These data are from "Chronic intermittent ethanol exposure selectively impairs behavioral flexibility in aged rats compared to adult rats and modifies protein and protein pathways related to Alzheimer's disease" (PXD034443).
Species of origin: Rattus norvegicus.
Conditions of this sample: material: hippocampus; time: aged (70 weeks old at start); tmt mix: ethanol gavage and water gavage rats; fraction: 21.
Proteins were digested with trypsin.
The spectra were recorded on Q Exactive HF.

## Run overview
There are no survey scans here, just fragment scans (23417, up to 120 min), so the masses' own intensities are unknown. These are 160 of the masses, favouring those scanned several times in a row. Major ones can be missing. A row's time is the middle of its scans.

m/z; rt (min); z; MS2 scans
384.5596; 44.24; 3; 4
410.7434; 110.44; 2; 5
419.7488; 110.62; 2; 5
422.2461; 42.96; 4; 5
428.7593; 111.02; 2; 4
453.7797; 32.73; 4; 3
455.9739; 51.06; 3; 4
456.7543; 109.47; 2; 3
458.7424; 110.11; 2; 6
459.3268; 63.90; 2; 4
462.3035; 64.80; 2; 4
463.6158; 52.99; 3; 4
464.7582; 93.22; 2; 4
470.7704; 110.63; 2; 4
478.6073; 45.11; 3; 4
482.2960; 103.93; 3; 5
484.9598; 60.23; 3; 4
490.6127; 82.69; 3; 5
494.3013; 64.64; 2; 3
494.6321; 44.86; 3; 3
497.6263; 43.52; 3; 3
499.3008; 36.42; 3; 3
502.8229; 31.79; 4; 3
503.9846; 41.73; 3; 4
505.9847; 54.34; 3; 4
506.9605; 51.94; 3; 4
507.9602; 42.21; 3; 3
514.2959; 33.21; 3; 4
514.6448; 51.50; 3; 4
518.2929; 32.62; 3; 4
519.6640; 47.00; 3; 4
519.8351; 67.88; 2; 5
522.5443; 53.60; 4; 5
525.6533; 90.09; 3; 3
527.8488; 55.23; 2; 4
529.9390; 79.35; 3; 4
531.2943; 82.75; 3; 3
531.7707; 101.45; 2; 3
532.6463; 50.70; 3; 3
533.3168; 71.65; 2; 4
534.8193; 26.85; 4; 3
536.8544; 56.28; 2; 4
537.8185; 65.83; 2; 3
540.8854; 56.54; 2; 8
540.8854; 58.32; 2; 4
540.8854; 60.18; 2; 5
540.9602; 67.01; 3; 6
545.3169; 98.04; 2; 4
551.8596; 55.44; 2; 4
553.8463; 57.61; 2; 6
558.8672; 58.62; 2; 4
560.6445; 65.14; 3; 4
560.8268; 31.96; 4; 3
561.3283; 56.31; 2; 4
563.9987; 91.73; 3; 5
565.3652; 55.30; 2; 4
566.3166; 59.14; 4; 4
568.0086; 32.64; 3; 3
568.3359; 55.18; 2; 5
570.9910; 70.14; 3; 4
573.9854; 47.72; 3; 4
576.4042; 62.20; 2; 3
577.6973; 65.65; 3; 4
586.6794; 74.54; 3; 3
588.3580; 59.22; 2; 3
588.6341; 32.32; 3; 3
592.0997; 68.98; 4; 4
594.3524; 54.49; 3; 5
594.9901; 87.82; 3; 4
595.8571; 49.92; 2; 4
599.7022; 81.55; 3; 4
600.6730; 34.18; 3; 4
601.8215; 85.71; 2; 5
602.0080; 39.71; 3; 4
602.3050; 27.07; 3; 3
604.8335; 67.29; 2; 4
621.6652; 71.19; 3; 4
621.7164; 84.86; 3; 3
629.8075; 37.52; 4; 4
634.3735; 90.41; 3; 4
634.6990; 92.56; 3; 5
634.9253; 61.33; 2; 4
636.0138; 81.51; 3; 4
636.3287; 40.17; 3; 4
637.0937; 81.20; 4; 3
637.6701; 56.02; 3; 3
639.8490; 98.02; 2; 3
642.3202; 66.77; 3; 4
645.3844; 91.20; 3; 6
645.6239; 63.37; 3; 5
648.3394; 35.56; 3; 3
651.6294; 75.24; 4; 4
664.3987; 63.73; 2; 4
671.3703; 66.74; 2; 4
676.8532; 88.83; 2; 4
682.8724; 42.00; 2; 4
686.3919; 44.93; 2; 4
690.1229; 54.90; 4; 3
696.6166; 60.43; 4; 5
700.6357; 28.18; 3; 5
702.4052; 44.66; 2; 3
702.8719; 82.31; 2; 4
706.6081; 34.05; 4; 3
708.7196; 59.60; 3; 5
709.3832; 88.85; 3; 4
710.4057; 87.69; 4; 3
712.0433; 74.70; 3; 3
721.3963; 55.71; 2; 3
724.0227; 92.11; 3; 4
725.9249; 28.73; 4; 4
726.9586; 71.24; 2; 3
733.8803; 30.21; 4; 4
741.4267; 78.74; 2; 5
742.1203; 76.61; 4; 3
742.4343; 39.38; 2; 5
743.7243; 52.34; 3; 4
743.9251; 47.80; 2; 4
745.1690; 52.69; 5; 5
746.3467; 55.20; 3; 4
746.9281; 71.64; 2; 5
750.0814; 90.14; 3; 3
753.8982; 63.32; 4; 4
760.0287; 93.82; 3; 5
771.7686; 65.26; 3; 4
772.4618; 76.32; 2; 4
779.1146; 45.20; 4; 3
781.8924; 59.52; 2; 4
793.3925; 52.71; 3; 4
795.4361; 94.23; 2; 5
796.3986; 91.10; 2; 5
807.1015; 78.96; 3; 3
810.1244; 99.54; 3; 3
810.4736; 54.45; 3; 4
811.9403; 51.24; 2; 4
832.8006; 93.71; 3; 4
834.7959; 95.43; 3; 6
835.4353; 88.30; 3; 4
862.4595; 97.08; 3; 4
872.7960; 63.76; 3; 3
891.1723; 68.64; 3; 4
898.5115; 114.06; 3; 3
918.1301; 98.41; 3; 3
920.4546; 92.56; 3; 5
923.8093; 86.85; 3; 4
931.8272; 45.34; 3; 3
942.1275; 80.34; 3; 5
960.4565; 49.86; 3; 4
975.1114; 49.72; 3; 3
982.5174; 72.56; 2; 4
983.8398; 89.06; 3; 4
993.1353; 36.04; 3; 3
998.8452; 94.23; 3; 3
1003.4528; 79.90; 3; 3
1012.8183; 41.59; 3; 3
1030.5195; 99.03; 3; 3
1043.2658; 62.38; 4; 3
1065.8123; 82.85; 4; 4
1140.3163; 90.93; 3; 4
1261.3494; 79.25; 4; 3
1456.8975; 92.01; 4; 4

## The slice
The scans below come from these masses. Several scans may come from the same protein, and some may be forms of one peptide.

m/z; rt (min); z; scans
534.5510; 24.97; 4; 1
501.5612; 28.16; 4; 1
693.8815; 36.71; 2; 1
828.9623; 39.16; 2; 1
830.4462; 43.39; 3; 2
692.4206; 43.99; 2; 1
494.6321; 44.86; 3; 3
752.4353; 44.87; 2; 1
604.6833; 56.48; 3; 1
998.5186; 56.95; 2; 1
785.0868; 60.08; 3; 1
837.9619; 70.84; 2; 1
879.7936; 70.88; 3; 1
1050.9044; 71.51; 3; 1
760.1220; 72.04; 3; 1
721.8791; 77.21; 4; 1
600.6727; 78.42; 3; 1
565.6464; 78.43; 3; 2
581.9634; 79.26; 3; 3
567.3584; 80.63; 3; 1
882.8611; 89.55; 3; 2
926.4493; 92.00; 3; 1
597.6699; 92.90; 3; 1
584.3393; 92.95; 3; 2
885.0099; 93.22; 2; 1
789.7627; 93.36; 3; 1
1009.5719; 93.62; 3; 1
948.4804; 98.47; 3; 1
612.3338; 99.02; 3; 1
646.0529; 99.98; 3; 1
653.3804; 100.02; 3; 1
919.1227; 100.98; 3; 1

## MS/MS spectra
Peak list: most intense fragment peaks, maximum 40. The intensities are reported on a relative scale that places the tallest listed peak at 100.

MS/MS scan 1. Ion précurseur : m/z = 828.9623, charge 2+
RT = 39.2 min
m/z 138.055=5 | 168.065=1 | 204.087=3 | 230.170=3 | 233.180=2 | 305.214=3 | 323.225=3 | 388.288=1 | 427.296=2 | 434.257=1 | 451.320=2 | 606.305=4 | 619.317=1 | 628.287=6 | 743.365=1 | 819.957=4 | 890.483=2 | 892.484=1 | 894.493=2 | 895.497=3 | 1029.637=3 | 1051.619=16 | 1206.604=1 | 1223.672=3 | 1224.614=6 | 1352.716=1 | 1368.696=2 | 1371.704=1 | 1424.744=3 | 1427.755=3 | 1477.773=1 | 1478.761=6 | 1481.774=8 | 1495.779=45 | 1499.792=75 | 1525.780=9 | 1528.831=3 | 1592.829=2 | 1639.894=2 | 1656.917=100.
Proposed peptide: not identified

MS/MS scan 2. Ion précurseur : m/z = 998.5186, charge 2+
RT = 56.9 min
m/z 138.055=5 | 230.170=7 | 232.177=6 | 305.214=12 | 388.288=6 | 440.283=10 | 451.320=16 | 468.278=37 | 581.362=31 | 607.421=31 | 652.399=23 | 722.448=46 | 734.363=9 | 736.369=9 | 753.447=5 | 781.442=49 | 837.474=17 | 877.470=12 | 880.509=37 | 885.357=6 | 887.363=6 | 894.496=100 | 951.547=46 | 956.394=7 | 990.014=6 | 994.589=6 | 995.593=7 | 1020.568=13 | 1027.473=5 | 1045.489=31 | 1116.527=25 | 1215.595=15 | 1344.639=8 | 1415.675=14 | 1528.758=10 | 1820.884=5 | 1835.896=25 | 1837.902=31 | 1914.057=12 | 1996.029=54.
Proposed peptide: [+304.2071]-YLAEVAC[+47.9847]GDDRK[+304.2071] (90%)
Protein: 14-3-3 protein theta (Ywhaq, P68255)
Peaks accounted for:
y5: 894.496
prec: 1996.029
b4: 781.442
b6: 951.547
y3: 722.448
b1: 468.278
b5: 880.509
b2: 581.362
y2: 607.421
y6: 1045.489
y7: 1116.527
b3: 652.399
y4: 837.474
y1: 451.320
y8: 1215.595
y10: 1415.675
intact tag: 305.214
y5-NH3: 877.470
y11: 1528.758
a1: 440.283
y9: 1344.639
a4: 753.447
y6-H2O: 1027.473

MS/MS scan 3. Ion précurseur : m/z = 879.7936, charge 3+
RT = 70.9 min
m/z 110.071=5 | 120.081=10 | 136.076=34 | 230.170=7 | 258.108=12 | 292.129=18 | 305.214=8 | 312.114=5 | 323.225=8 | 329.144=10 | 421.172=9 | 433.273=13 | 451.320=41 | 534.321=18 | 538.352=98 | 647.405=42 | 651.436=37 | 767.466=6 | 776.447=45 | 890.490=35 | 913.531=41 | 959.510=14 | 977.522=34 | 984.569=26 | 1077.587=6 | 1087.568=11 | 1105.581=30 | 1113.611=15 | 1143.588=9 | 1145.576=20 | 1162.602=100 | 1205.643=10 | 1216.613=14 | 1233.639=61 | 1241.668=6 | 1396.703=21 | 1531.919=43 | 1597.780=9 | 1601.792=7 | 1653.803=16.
Proposed peptide: [+304.2071]-QTIENSQGAYQEAFDISK[+304.2071] (99%)
Protein: 14-3-3 protein theta (Ywhaq, P68255)
Peaks accounted for:
b8: 1162.602
y2: 538.352
b9: 1233.639
b4: 776.447
b3: 647.405
y5: 913.531
y1: 451.320
y3: 651.436
b5: 890.490
b6: 977.522
imm Y: 136.076
b7: 1105.581
y6: 984.569
b10: 1396.703
b8-NH3: 1145.576
int(YQ): 292.129
b2: 534.321
b12: 1653.803
y7: 1113.611
b9-NH3: 1216.613
b6-H2O: 959.510
b1: 433.273
int(QE): 258.108
b7-H2O: 1087.568
int(QEA): 329.144
imm F: 120.081
a9: 1205.643
int(YQE): 421.172
intact tag: 305.214
y8: 1241.668
a7: 1077.587

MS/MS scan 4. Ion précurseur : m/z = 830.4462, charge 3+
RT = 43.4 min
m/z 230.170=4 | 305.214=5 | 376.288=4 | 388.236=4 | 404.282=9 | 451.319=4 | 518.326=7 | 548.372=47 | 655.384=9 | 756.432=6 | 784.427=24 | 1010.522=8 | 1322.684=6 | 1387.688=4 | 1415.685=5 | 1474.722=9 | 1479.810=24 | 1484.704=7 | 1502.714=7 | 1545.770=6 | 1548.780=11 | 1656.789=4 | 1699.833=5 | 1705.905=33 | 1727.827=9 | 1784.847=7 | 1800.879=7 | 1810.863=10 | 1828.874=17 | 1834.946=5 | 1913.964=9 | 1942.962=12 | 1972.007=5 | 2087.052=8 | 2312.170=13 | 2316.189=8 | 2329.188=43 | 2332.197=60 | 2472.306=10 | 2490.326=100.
Proposed peptide: no confident match

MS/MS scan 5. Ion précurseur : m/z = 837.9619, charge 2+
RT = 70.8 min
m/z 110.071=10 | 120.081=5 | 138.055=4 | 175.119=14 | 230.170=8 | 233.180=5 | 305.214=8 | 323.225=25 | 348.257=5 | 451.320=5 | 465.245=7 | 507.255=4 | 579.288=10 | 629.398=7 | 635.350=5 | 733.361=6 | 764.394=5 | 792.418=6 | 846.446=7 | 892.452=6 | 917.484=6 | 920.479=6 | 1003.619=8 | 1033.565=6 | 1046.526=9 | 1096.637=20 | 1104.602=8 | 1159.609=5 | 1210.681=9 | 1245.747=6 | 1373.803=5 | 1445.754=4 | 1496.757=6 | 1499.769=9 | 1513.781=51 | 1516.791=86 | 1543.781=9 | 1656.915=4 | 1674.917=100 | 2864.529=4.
Proposed peptide: [+304.2071]-C[+57.0215]NPGLAEIIVER (99%)
Protein: Glycogen phosphorylase, brain form (Pygb, P53534)
Peaks accounted for:
prec: 1674.917
y10: 1096.637
y1: 175.119
b2: 579.288
b7: 1046.526
y11: 1210.681
intact tag: 305.214
b5: 846.446
b1: 465.245
y5: 629.398
b6: 917.484
b4: 733.361
b8: 1159.609

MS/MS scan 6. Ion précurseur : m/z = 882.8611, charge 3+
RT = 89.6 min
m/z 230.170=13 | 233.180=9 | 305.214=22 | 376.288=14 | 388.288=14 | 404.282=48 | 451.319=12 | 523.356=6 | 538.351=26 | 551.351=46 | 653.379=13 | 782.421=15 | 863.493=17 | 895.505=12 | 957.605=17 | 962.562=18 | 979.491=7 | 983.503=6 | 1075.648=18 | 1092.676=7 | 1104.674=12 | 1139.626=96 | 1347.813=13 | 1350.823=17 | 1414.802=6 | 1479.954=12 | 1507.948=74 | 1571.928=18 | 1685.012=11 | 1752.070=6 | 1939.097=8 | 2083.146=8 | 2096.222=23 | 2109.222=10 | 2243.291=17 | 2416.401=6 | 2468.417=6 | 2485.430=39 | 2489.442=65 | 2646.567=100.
Proposed peptide: [+304.2071]-VFPSQVLK[+304.2071]PFLEDSK[+304.2071] (99%)
Protein: Large ribosomal subunit protein uL10m (Mrpl10, P0C2C4)
Peaks accounted for:
prec: 2646.567
y7: 1139.626
b8: 1507.948
b1: 404.282
b2: 551.351
y2: 538.351
y13: 2096.222
intact tag: 305.214
b6: 962.562
y8: 1571.928
b7: 1075.648
b5: 863.493
int(PSQVLK[+304.2071]): 957.605
y14: 2243.291
y4: 782.421
a1: 376.288
y3: 653.379
a8: 1479.954
y5: 895.505
y1: 451.319
y9: 1685.012
b13: 2109.222
b10: 1752.070
a2: 523.356

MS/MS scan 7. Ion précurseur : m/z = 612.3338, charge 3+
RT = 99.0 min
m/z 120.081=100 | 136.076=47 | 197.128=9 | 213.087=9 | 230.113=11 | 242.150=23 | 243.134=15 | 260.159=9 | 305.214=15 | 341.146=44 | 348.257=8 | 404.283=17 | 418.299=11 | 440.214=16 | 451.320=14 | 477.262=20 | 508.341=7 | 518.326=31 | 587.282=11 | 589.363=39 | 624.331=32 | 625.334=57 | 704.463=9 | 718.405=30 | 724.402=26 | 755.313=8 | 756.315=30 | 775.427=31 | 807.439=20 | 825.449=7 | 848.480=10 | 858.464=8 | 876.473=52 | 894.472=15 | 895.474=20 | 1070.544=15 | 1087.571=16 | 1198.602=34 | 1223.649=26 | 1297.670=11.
Proposed peptide: [+304.2071]-VNAEGTPDQVFLQL (99%)
Protein: Adenylate kinase 5 (Ak5, A0A8I6GL77)
Peaks accounted for:
imm F: 120.081
b6: 876.473
int(PDQ): 341.146
b3: 589.363
b9-H2O: 1198.602
b5: 775.427
b2: 518.326
b4: 718.405
y2-H2O: 242.150
b1: 404.283
int(PDQV): 440.214
y2-NH3: 243.134
b8-H2O: 1070.544
intact tag: 305.214
int(PDQVF): 587.282
b10-H2O: 1297.670
a6: 848.480
int(PD): 213.087
y2: 260.159
b6-H2O: 858.464

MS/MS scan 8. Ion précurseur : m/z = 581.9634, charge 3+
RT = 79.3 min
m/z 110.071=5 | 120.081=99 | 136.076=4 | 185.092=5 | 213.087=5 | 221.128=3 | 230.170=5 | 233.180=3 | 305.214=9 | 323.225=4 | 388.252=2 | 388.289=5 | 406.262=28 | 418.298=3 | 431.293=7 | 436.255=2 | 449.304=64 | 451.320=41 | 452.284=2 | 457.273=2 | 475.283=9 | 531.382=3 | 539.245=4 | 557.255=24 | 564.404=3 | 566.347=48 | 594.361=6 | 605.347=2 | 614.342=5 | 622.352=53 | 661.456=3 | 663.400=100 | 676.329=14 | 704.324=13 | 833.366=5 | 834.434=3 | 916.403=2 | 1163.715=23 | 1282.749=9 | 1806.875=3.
Proposed peptide: [+304.2071]-TC[+47.9847]FETFPDK[+304.2071] (90%)
Protein: Glycogen phosphorylase, brain form (Pygb, P53534)
Peaks accounted for:
y3: 663.400
imm F: 120.081
y2: 566.347
y1: 451.320
b1: 406.262
b2: 557.255
a3: 676.329
b3: 704.324
intact tag: 305.214
b4: 833.366
int(PD): 213.087
int(PD-CO): 185.092
b2-H2O: 539.245
b5-H2O: 916.403

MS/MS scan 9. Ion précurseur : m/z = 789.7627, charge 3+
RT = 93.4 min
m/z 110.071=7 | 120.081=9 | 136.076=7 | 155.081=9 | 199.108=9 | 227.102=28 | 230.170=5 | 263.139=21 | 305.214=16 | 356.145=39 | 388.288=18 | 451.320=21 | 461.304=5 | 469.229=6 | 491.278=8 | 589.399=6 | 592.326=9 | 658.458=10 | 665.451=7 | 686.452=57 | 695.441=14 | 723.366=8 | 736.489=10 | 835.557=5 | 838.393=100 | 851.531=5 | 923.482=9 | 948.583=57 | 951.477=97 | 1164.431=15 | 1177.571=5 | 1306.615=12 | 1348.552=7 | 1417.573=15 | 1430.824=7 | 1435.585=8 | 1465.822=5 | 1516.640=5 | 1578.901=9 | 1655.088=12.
Proposed peptide: [+304.2071]-ADTMDLPEELPGVK[+304.2071]PF (99%)
Protein: Methylmalonyl-CoA mutase, mitochondrial (Mmut, D3ZKG1)
Peaks accounted for:
b5: 838.393
b6: 951.477
int(PGVK[+304.2071]): 686.452
y6: 948.583
int(PEE): 356.145
int(PE): 227.102
y2: 263.139
intact tag: 305.214
y3: 695.441
b9: 1306.615
int(PG): 155.081
b3: 592.326
imm F: 120.081
int(PE-CO): 199.108
a6: 923.482
b2: 491.278
b4: 723.366
int(GVK[+304.2071]): 589.399
int(LPEE): 469.229
y5: 851.531
b8: 1177.571

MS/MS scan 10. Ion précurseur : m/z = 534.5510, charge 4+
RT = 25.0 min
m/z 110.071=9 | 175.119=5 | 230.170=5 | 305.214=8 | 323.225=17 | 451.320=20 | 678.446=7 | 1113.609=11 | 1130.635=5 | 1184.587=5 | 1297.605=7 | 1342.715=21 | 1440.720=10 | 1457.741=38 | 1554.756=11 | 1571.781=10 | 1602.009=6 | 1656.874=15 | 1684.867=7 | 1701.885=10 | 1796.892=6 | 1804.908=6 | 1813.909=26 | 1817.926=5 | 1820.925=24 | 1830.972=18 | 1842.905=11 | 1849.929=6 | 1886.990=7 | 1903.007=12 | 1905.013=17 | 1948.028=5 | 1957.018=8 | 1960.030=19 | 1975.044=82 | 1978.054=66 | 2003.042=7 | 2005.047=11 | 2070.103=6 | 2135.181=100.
Proposed peptide: [+304.2071]-RAEQQGRPDDNLK[+304.2071] (90%)
Protein: Adenylate kinase 5 (Ak5, A0A8I6GL77)
Peaks accounted for:
prec: 2135.181
b10: 1457.741
b9: 1342.715
y1: 451.320
y12-H2O: 1656.874
b7-NH3: 1113.609
b11-NH3: 1554.756
b10-NH3: 1440.720
b11: 1571.781
intact tag: 305.214
b12: 1684.867
y3: 678.446
b7: 1130.635

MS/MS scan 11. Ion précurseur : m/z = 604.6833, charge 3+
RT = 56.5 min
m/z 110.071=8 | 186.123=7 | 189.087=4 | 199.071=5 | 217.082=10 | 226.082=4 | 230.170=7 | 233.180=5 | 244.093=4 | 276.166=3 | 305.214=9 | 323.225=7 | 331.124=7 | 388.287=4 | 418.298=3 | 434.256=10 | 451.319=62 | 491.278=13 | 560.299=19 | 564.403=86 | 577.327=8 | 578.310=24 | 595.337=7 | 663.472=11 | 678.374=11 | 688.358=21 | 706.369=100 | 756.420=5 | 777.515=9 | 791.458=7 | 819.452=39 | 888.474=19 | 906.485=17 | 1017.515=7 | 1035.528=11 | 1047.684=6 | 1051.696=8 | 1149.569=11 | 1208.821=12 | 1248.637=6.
Proposed peptide: [+304.2071]-EGSQLSENVLK[+304.2071] (99%)
Protein: Nuclear receptor coactivator 7 (Ncoa7, F1LWN1)
Peaks accounted for:
b4: 706.369
y2: 564.403
y1: 451.319
b5: 819.452
b3: 578.310
b4-H2O: 688.358
b3-H2O: 560.299
b6-H2O: 888.474
b6: 906.485
b2: 491.278
b8: 1149.569
b7: 1035.528
y3: 663.472
a4: 678.374
int(SE): 217.082
b1: 434.256
intact tag: 305.214
y4: 777.515
int(SEN): 331.124
b7-H2O: 1017.515
a5: 791.458
b9: 1248.637
int(SE-H2O): 199.071
int(SE-CO): 189.087
int(EN-H2O): 226.082
int(EN): 244.093

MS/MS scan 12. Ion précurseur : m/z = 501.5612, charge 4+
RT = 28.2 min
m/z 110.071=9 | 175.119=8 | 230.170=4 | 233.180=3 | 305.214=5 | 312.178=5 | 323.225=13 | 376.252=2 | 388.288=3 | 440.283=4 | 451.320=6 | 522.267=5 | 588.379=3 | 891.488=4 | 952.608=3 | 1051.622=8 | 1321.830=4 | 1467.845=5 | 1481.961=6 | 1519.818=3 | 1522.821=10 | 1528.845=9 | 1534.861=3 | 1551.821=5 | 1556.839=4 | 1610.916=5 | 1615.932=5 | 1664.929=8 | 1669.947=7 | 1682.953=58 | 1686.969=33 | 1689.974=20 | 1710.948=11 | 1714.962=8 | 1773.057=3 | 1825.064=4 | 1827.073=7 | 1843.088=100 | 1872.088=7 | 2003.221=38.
Proposed peptide: [+304.2071]-ASGK[+304.2071]PK[+304.2071]PSYR (90%)
Protein: Contactin-3 (Cntn3, Q62682)
Peaks accounted for:
prec: 2003.221
y1: 175.119
y6: 1051.622
b6: 1481.961
intact tag: 305.214
y4: 522.267
b4: 952.608
b1: 376.252

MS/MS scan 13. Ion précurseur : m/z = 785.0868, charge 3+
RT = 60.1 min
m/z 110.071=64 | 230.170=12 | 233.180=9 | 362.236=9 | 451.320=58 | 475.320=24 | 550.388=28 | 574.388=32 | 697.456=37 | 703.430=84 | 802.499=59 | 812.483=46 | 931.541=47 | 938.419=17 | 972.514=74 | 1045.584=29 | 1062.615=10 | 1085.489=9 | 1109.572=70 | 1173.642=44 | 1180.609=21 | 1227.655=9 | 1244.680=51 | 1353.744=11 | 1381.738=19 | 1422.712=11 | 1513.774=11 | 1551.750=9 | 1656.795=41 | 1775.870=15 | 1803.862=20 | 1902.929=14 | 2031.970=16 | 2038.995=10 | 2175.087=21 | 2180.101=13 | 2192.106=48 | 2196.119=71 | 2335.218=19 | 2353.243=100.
Proposed peptide: [+304.2071]-GIVEVENQAHC[+57.0215]DFVK[+304.2071] (99%)
Protein: Septin-5 (Septin5, Q9JJM9)
Peaks accounted for:
prec: 2353.243
b4: 703.430
y5: 972.514
y6: 1109.572
imm H: 110.071
b5: 802.499
y1: 451.320
b9: 1244.680
b6: 931.541
y4: 812.483
b8: 1173.642
b12: 1656.795
y3: 697.456
b3: 574.388
b7: 1045.584
y2: 550.388
b2: 475.320
y7: 1180.609
b13: 1803.862
b10: 1381.738
a13: 1775.870
b14: 1902.929
y9: 1422.712
a10: 1353.744
y10: 1551.750
b1: 362.236
b9-NH3: 1227.655

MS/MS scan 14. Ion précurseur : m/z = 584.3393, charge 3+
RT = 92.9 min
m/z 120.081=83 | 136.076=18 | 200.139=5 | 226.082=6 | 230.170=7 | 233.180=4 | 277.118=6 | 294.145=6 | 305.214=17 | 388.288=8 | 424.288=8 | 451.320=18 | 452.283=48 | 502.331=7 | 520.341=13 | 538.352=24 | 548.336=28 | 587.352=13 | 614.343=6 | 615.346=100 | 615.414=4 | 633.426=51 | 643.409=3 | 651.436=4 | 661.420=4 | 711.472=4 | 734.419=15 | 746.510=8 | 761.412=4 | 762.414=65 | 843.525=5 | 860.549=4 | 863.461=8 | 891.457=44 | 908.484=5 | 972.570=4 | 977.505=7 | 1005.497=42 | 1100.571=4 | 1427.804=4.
Proposed peptide: no reliable match

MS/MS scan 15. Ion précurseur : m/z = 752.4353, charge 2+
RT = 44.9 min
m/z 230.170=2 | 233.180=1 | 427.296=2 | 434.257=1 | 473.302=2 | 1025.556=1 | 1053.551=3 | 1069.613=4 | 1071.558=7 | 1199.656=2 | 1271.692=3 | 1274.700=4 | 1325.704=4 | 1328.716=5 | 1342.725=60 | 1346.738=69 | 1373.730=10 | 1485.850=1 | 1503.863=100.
Proposed peptide: [+304.2071]-EGVVAAAEK[+304.2071] + a sodium ion in place of a proton (+21.982 Da) (site open) (20%); alternatively [+304.2071]-EFK[+304.2071]EEGR picked at isotope +1 (5%)
Protein: Alpha-synuclein (Snca, P37377) (or a close relative), if the peptide is right
Peaks accounted for, assuming the first:
prec: 1503.863
b8: 1053.551
a8: 1025.556
b1: 434.257

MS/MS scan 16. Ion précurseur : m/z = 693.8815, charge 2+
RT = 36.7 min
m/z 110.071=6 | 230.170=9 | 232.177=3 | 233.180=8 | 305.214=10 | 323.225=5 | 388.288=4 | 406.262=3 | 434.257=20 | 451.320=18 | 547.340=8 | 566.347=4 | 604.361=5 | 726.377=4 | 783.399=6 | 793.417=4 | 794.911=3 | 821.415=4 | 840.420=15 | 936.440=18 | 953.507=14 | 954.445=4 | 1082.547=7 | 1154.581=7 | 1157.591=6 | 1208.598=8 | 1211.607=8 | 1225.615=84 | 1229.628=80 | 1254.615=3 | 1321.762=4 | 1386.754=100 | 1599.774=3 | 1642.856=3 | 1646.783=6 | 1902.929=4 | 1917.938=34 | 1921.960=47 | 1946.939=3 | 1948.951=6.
Proposed peptide: [+304.2071]-ELGGC[+57.0215]DK[+304.2071] (99%)
Protein: Adenylate kinase 5 (Ak5, A0A8I6GL77)
Peaks accounted for:
prec: 1386.754
b1: 434.257
y1: 451.320
b6: 936.440
y5: 840.420
y6: 953.507
intact tag: 305.214
b2: 547.340
y4: 783.399
b3: 604.361
y3: 726.377
y2: 566.347
a5: 793.417
b5: 821.415
a1: 406.262

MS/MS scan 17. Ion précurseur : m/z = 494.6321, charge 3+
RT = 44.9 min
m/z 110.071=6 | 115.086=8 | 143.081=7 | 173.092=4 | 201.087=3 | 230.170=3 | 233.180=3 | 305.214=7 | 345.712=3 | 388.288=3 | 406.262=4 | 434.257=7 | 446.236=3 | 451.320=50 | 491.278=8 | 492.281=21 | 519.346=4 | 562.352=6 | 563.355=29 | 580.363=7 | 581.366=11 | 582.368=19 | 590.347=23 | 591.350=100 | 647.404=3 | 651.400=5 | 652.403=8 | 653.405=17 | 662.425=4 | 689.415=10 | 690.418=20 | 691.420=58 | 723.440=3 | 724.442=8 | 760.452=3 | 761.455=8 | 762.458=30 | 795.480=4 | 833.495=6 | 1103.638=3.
Proposed peptide: [+304.2071]-EGVVAAAEK[+304.2071] (99%)
Protein: Alpha-synuclein (Snca, P37377) (or a close relative)
Peaks accounted for:
y1: 451.320
b3: 590.347
b4: 689.415
b2: 491.278
y2: 580.363
intact tag: 305.214
b1: 434.257
a3: 562.352
y3: 651.400
a1: 406.262
b5: 760.452

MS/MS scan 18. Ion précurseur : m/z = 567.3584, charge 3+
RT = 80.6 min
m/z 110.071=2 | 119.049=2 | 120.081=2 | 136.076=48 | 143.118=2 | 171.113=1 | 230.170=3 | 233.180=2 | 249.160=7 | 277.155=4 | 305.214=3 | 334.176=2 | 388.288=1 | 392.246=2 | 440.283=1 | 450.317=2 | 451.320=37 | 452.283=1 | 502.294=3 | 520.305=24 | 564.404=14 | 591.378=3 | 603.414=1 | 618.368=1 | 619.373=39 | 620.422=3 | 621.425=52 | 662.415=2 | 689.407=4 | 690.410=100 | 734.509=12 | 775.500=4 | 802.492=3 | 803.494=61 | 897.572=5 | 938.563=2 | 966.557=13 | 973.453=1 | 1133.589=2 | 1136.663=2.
Proposed peptide: [+304.2071]-SQVAIYLGIK[+304.2071] (99%)
Protein: non-specific serine/threonine protein kinase (Mark4, A0A8I6A623)
Peaks accounted for:
b4: 690.410
b5: 803.494
y3: 621.425
imm Y: 136.076
b3: 619.373
y1: 451.320
b2: 520.305
y2: 564.404
b6: 966.557
y4: 734.509
int(IY-CO): 249.160
y5: 897.572
a5: 775.500
int(IY): 277.155
intact tag: 305.214
b2-H2O: 502.294
a3: 591.378
a4: 662.415
b1: 392.246
int(YLG): 334.176
b8: 1136.663
a6: 938.563
int(VA-CO): 143.118
int(VA): 171.113
y3-H2O: 603.414

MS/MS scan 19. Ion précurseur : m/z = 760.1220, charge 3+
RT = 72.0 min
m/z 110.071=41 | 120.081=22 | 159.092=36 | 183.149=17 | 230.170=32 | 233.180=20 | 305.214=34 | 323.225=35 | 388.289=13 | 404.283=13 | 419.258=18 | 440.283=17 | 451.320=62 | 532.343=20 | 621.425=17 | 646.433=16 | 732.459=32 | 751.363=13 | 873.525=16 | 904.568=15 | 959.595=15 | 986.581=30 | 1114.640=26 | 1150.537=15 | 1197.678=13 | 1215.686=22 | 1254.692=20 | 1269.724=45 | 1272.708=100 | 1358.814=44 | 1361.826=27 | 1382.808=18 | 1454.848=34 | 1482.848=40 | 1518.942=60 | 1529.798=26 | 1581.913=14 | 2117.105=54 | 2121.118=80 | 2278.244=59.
Proposed peptide: [+304.2071]-SRPGSVVPANLFQGIK[+304.2071] (90%)
Protein: Ubiquitin carboxyl-terminal hydrolase (Usp33, F1LPJ7)
Peaks accounted for:
y1: 451.320
b10: 1269.724
intact tag: 305.214
y4-NH3: 732.459
imm F: 120.081
b11: 1382.808
y3: 621.425

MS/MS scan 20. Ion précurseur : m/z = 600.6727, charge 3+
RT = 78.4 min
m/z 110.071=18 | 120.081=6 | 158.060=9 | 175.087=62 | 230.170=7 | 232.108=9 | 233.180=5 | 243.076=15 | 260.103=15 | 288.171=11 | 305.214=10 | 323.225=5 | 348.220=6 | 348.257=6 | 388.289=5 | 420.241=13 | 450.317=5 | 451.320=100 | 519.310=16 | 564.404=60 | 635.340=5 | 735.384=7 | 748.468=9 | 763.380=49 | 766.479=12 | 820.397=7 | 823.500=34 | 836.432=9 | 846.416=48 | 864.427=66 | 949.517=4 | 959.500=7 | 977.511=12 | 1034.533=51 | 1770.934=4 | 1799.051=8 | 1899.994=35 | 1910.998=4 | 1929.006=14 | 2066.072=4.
Proposed peptide: [+304.2071]-EGVC[+57.0215]NLQMLK[+304.2071] (98%)
Protein: ENTH domain containing 1 (Enthd1, B3DMA3)
Peaks accounted for:
y1: 451.320
b5: 864.427
y2: 564.404
b5-H2O: 846.416
y4: 823.500
b6: 977.511
intact tag: 305.214
b6-H2O: 959.500
y3++: 348.220

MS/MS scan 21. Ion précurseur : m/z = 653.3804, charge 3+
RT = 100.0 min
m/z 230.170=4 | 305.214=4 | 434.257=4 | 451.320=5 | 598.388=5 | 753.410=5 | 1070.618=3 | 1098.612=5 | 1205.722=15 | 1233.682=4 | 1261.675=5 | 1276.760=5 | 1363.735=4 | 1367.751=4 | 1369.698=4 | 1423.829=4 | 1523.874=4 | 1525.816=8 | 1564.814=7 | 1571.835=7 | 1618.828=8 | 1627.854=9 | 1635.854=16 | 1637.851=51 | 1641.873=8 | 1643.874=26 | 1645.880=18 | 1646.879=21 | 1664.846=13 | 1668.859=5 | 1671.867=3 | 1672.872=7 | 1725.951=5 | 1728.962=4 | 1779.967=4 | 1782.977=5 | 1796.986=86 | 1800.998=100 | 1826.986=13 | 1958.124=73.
Proposed peptide: no reliable match

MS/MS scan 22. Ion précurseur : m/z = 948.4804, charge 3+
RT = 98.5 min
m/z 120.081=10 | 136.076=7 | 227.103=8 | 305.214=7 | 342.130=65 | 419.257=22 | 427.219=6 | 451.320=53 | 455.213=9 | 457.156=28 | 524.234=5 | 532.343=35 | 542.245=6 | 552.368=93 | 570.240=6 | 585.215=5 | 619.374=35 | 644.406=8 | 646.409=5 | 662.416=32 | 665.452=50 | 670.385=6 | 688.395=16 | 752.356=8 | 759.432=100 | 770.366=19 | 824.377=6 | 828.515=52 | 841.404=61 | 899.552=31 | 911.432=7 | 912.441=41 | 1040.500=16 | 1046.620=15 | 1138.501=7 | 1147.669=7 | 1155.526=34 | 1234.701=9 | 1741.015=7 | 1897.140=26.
Proposed peptide: [+304.2071]-NISC[+47.9847]AAQDPEDLSTFAYITK[+304.2071] (90%)
Protein: Isoform 2 of Ankyrin repeat and sterile alpha motif domain-containing protein 1B (Anks1b, P0C6S7-2) (or a close relative)
Peaks accounted for:
y2: 552.368
int(DPE): 342.130
b5: 841.404
y1: 451.320
y4: 828.515
y3: 665.452
b6: 912.441
b2: 532.343
b3: 619.374
b8: 1155.526
y5: 899.552
int(DPED): 457.156
b1: 419.257
b4: 770.366
b7: 1040.500
y6: 1046.620
imm F: 120.081
int(PEDL): 455.213
y8: 1234.701
b4-H2O: 752.356
int(PE): 227.103
intact tag: 305.214
imm Y: 136.076
b8-NH3: 1138.501
y7: 1147.669
b5-NH3: 824.377
int(PEDLS): 542.245

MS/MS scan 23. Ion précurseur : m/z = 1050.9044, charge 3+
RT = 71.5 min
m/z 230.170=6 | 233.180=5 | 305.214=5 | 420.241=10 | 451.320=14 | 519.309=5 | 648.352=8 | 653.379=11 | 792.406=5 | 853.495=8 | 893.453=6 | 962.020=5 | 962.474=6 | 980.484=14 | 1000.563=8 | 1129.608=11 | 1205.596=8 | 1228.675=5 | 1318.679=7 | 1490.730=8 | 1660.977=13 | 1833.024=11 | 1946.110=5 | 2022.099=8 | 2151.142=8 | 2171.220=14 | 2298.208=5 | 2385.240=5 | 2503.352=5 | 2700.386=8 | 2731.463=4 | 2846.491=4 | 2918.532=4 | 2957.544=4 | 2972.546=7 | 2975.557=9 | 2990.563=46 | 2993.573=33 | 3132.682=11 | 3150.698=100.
Proposed peptide: [+304.2071]-DVEGSTSPQIGDK[+304.2071]VEFSISDK[+304.2071] (99%)
Protein: Cold shock domain-containing protein E1 (Csde1, P18395)
Peaks accounted for:
prec: 3150.698
b7: 980.484
y14: 2171.220
y1: 451.320
y9: 1660.977
y3: 653.379
y7: 1129.608
y11: 1833.024
b1: 420.241
b3: 648.352
y5: 853.495
y6: 1000.563
b15: 2151.142
b20: 2700.386
b9: 1205.596
b12: 1490.730
b14: 2022.099
b10: 1318.679
b6: 893.453
b7-H2O: 962.474
y8: 1228.675
intact tag: 305.214
b5: 792.406
b2: 519.309
b17: 2385.240
b16: 2298.208
b13++: 962.020
y18: 2503.352
y12: 1946.110
y20: 2731.463

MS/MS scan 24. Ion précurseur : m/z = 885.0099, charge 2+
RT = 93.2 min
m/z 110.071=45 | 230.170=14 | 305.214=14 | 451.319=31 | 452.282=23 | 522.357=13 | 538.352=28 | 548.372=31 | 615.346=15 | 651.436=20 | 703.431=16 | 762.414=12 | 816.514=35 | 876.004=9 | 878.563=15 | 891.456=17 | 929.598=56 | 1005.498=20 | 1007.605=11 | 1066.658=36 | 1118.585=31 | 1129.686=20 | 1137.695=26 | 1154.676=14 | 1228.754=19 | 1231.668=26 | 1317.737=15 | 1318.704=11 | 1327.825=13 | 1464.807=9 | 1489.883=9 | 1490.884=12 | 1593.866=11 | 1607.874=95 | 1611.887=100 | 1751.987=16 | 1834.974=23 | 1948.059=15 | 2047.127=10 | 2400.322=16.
Proposed peptide: [+304.2071]-FYFENLLSK[+304.2071] (99%)
Protein: Calcium/calmodulin-dependent protein kinase type II subunit gamma (Camk2g, P11730)
Peaks accounted for:
y1: 451.319
b6: 1118.585
y2: 538.352
b7: 1231.668
b1: 452.282
y3: 651.436
b5: 1005.498
b4: 891.456
b2: 615.346
y8: 1317.737
y5: 878.563
y7: 1154.676
intact tag: 305.214
b3: 762.414
y6: 1007.605
b8: 1318.704
prec-H2O++: 876.004

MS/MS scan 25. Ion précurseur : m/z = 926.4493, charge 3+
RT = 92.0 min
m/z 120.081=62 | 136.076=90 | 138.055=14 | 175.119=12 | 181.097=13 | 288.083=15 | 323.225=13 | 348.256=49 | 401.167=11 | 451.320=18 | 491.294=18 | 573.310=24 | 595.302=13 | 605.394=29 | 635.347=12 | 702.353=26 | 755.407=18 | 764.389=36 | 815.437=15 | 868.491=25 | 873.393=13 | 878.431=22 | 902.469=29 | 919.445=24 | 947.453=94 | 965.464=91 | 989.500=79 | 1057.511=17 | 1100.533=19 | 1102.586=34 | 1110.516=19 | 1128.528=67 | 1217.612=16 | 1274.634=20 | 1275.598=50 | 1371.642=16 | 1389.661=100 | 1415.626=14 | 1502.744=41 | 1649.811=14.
Proposed peptide: [+304.2071]-WSGENSYFIN[+0.9840]GDISSLELGGGGGR (99%)
Protein: Nuclear receptor coactivator 7 (Ncoa7, F1LWN1)
Peaks accounted for:
y15: 1389.661
b6-H2O: 947.453
b6: 965.464
imm Y: 136.076
y11: 989.500
b7: 1128.528
imm F: 120.081
b8: 1275.598
y16: 1502.744
b4: 764.389
y12: 1102.586
y10: 902.469
y8: 702.353
y7: 573.310
b5: 878.431
y14: 1274.634
a7: 1100.533
b7-H2O: 1110.516
b1: 491.294
b9-NH3: 1371.642
y13: 1217.612
y9: 815.437
int(N[+0.9840]GD): 288.083
y17: 1649.811
y1: 175.119
b3: 635.347
int(IN[+0.9840]GD): 401.167

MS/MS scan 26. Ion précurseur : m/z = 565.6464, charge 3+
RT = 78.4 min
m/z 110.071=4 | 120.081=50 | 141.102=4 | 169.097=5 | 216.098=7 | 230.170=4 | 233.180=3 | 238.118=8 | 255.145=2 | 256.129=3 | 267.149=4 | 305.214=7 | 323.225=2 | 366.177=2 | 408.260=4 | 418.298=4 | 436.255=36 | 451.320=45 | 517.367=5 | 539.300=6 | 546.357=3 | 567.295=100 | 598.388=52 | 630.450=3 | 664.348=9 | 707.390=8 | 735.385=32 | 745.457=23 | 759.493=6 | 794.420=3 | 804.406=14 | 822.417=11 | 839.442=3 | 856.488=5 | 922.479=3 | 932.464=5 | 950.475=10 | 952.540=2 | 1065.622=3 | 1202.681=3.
Proposed peptide: [+304.2071]-MMPASQFFK[+304.2071] (99%)
Protein: Cytosolic 10-formyltetrahydrofolate dehydrogenase (Aldh1l1, P28037)
Peaks accounted for:
b2: 567.295
y2: 598.388
imm F: 120.081
y1: 451.320
b1: 436.255
b4: 735.385
y3: 745.457
b5-H2O: 804.406
b5: 822.417
b6: 950.475
b3: 664.348
int(PAS-H2O): 238.118
a4: 707.390
int(SQ): 216.098
intact tag: 305.214
a2: 539.300
int(PA): 169.097
y4-NH3: 856.488
b6-H2O: 932.464
a1: 408.260
int(PA-CO): 141.102
int(PAS): 256.129
a6: 922.479
a5: 794.420

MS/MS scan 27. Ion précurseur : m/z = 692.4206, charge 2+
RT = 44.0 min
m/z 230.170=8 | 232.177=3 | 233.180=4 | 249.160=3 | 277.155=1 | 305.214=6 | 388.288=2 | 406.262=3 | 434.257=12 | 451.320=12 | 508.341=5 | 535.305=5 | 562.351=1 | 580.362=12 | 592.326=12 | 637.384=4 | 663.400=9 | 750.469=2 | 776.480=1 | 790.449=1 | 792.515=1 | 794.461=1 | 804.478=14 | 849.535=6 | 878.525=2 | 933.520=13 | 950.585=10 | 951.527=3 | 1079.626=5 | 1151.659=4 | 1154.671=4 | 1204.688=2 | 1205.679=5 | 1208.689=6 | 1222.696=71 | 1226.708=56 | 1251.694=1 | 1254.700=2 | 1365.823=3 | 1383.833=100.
Proposed peptide: [+304.2071]-ETGVIEK[+304.2071] (99%)
Protein: Cold shock domain-containing protein E1 (Csde1, P18395)
Peaks accounted for:
prec: 1383.833
b5: 804.478
b6: 933.520
b1: 434.257
y1: 451.320
b3: 592.326
y2: 580.362
y6: 950.585
intact tag: 305.214
y5: 849.535
b2: 535.305
a1: 406.262
y4: 792.515
y2-H2O: 562.351
a5: 776.480

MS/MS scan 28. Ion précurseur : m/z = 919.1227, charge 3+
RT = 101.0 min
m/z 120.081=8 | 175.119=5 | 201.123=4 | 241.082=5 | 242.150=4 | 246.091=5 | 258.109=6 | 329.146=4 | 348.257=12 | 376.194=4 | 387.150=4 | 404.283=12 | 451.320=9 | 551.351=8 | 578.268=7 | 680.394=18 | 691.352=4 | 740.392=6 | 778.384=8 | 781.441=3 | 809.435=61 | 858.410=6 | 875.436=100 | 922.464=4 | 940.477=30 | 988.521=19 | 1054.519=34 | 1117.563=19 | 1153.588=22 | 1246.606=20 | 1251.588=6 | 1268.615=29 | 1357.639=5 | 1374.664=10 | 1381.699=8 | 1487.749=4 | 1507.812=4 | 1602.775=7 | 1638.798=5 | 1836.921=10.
Proposed peptide: [+304.2071]-VFEEMNVDLQEELPSLW[+15.9949]NSR (90%)
Protein: Myc box-dependent-interacting protein 1 (Bin1, O08839)
Peaks accounted for:
y7: 875.436
b4: 809.435
b6: 1054.519
b5: 940.477
b8: 1268.615
b7: 1153.588
y10: 1246.606
y8: 988.521
y9: 1117.563
b3: 680.394
b1: 404.283
y11: 1374.664
imm F: 120.081
b2: 551.351
b9: 1381.699
y6: 778.384
y4: 578.268
y13: 1602.775
b8-NH3: 1251.588
y7-NH3: 858.410
int(QE): 258.109
y11-NH3: 1357.639
b11: 1638.798
int(MN): 246.091
y1: 175.119
int(QEE): 387.150
y5: 691.352
int(SL): 201.123
y12: 1487.749
int(LQ): 242.150
y3: 376.194
int(NVD): 329.146
b5-H2O: 922.464
a4: 781.441

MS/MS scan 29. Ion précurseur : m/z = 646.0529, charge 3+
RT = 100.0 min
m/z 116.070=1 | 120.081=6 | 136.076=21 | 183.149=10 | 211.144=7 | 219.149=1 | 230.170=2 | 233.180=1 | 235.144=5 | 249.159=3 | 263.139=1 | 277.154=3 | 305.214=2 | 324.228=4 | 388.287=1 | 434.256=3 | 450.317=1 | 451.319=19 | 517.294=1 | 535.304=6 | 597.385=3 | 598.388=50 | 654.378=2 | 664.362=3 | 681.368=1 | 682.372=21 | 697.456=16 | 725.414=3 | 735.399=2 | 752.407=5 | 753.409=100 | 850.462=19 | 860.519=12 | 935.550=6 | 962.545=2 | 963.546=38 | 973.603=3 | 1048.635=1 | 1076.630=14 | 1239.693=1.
Proposed peptide: [+304.2071]-ETFAPILYVFK[+304.2071] (99%)
Protein: Alpha-aminoadipic semialdehyde dehydrogenase (Aldh7a1, Q64057)
Peaks accounted for:
b4: 753.409
y2: 598.388
b6: 963.546
b3: 682.372
imm Y: 136.076
y1: 451.319
b5: 850.462
y3: 697.456
b7: 1076.630
y4: 860.519
int(PI-CO): 183.149
int(PI): 211.144
imm F: 120.081
a6: 935.550
b2: 535.304
int(YV-CO): 235.144
int(PIL): 324.228
a4: 725.414
b3-H2O: 664.362
int(LY): 277.154
int(LY-CO): 249.159
b1: 434.256
y5: 973.603
b4-H2O: 735.399
intact tag: 305.214
a3: 654.378
int(YV): 263.139
a7: 1048.635
b2-H2O: 517.294
b8: 1239.693

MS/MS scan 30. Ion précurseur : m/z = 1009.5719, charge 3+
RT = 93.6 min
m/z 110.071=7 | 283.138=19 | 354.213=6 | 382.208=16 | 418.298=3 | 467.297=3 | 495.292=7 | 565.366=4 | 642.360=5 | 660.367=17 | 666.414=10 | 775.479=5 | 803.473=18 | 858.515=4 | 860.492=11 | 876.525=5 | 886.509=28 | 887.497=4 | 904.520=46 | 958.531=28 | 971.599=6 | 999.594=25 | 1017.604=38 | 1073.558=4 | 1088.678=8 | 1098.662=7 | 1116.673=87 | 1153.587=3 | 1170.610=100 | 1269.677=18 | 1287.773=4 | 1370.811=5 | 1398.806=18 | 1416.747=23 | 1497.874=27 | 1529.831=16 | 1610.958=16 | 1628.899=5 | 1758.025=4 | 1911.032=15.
Proposed peptide: [+304.2071]-LFTHTIVPGQVLFVPDANIPSSTLR (99%)
Protein: Nuclear receptor coactivator 7 (Ncoa7, F1LWN1)
Peaks accounted for:
y11: 1170.610
b7: 1116.673
b5: 904.520
b6: 1017.604
y9: 958.531
b5-H2O: 886.509
b11: 1497.874
b6-H2O: 999.594
y13: 1416.747
int(PGQ): 283.138
y12: 1269.677
b10: 1398.806
b4: 803.473
y6: 660.367
b12: 1610.958
int(VPGQ): 382.208
y14: 1529.831
y18: 1911.032
b3: 666.414
a7: 1088.678
b7-H2O: 1098.662
int(PGQVL): 495.292
imm H: 110.071
a5: 876.525
a4: 775.479
y6-H2O: 642.360
y15: 1628.899
a10: 1370.811
y10: 1073.558
b2: 565.366
y8: 887.497
b13: 1758.025
y11-NH3: 1153.587
b1: 418.298

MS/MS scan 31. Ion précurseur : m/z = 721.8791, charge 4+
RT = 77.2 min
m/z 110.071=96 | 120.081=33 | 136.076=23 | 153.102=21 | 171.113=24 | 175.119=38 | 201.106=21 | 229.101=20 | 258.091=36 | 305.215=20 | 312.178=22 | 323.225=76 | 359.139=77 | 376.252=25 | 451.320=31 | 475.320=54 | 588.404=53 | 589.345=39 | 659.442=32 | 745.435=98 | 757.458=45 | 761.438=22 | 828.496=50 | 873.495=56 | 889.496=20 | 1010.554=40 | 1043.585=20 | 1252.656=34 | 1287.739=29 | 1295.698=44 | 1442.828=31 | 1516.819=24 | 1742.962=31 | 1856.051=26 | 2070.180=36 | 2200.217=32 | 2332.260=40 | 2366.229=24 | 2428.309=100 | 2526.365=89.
Proposed peptide: [+304.2071]-C[+57.0215]PTPPMMTLISVGGQHQGVFGLPR (90%)
Protein: Palmitoyl-protein thioesterase 1 (Ppt1, P45479)
Peaks accounted for:
y7: 745.435
imm H: 110.071
y8: 873.495
y9: 1010.554
y5: 589.345
y1: 175.119
y12: 1252.656
imm F: 120.081
intact tag: 305.215

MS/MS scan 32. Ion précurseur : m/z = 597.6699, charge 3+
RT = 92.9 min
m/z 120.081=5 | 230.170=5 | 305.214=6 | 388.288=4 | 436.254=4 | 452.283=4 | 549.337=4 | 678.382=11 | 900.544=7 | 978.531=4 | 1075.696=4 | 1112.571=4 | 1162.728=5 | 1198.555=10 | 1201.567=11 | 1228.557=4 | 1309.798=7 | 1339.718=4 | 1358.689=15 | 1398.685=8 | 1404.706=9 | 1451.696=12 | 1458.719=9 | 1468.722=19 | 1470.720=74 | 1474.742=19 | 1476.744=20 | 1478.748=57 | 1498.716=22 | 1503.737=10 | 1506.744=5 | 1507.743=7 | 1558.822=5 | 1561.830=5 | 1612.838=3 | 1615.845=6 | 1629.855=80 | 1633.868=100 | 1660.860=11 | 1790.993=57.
Proposed peptide: unknown

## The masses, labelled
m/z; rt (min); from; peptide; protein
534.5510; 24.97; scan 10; [+304.2071]-RAEQQGRPDDNLK[+304.2071]; Ak5
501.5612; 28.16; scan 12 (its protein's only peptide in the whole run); [+304.2071]-ASGK[+304.2071]PK[+304.2071]PSYR; Cntn3 (rests on one peptide)
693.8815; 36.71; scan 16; [+304.2071]-ELGGC[+57.0215]DK[+304.2071]; Ak5
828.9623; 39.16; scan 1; unknown; -
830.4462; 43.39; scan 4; unknown; -
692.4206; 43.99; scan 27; [+304.2071]-ETGVIEK[+304.2071]; Csde1
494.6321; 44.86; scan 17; [+304.2071]-EGVVAAAEK[+304.2071]; Snca (or a close relative)
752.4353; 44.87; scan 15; [+304.2071]-EGVVAAAEK[+304.2071] with a sodium ion in place of a proton (+21.982 Da) (unlocalised) (only a guess); Snca (or a close relative), if the peptide is right
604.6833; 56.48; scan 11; [+304.2071]-EGSQLSENVLK[+304.2071]; Ncoa7
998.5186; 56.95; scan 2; [+304.2071]-YLAEVAC[+47.9847]GDDRK[+304.2071]; Ywhaq
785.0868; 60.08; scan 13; [+304.2071]-GIVEVENQAHC[+57.0215]DFVK[+304.2071]; Septin5
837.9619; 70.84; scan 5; [+304.2071]-C[+57.0215]NPGLAEIIVER; Pygb
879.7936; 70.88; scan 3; [+304.2071]-QTIENSQGAYQEAFDISK[+304.2071]; Ywhaq
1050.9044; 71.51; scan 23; [+304.2071]-DVEGSTSPQIGDK[+304.2071]VEFSISDK[+304.2071]; Csde1
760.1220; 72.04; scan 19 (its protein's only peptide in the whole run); [+304.2071]-SRPGSVVPANLFQGIK[+304.2071]; Usp33 (rests on one peptide)
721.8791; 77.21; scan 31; [+304.2071]-C[+57.0215]PTPPMMTLISVGGQHQGVFGLPR; Ppt1
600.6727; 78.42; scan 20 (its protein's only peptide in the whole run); [+304.2071]-EGVC[+57.0215]NLQMLK[+304.2071]; Enthd1 (rests on one peptide)
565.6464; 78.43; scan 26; [+304.2071]-MMPASQFFK[+304.2071]; Aldh1l1
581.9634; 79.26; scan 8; [+304.2071]-TC[+47.9847]FETFPDK[+304.2071]; Pygb
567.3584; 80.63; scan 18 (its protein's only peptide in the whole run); [+304.2071]-SQVAIYLGIK[+304.2071]; Mark4 (rests on one peptide)
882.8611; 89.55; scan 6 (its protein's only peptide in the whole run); [+304.2071]-VFPSQVLK[+304.2071]PFLEDSK[+304.2071]; Mrpl10 (rests on one peptide)
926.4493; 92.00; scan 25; [+304.2071]-WSGENSYFIN[+0.9840]GDISSLELGGGGGR; Ncoa7
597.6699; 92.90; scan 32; unknown; -
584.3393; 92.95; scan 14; unknown; -
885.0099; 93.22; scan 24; [+304.2071]-FYFENLLSK[+304.2071]; Camk2g
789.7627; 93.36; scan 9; [+304.2071]-ADTMDLPEELPGVK[+304.2071]PF; Mmut
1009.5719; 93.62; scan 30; [+304.2071]-LFTHTIVPGQVLFVPDANIPSSTLR; Ncoa7
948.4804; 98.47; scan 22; [+304.2071]-NISC[+47.9847]AAQDPEDLSTFAYITK[+304.2071]; Anks1b (or a close relative)
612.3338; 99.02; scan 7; [+304.2071]-VNAEGTPDQVFLQL; Ak5
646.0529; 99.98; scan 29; [+304.2071]-ETFAPILYVFK[+304.2071]; Aldh7a1
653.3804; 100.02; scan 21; unknown; -
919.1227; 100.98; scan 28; [+304.2071]-VFEEMNVDLQEELPSLW[+15.9949]NSR; Bin1

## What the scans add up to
- Scans 2 and 3: 2 peptides of 14-3-3 protein theta (Ywhaq, P68255). These scans cover residues 128-157 of its 245 residues.
- Scans 5 and 8: 2 peptides of Glycogen phosphorylase, brain form (Pygb, P53534). These scans cover residues 325-333 and 496-507 of its 838 residues.
- Scans 7, 10 and 16: 3 peptides of Adenylate kinase 5 (Ak5, A0A8I6GL77). These scans cover residues 103-109, 313-325 and 597-610 of its 618 residues.
- Scans 11, 25 and 30: 3 peptides of Nuclear receptor coactivator 7 (Ncoa7, F1LWN1). These scans cover residues 145-169, 532-542 and 880-903 of its 968 residues.
- Scans 23 and 27: 2 peptides of Cold shock domain-containing protein E1 (Csde1, P18395). These scans cover residues 26-32 and 476-496 of its 798 residues.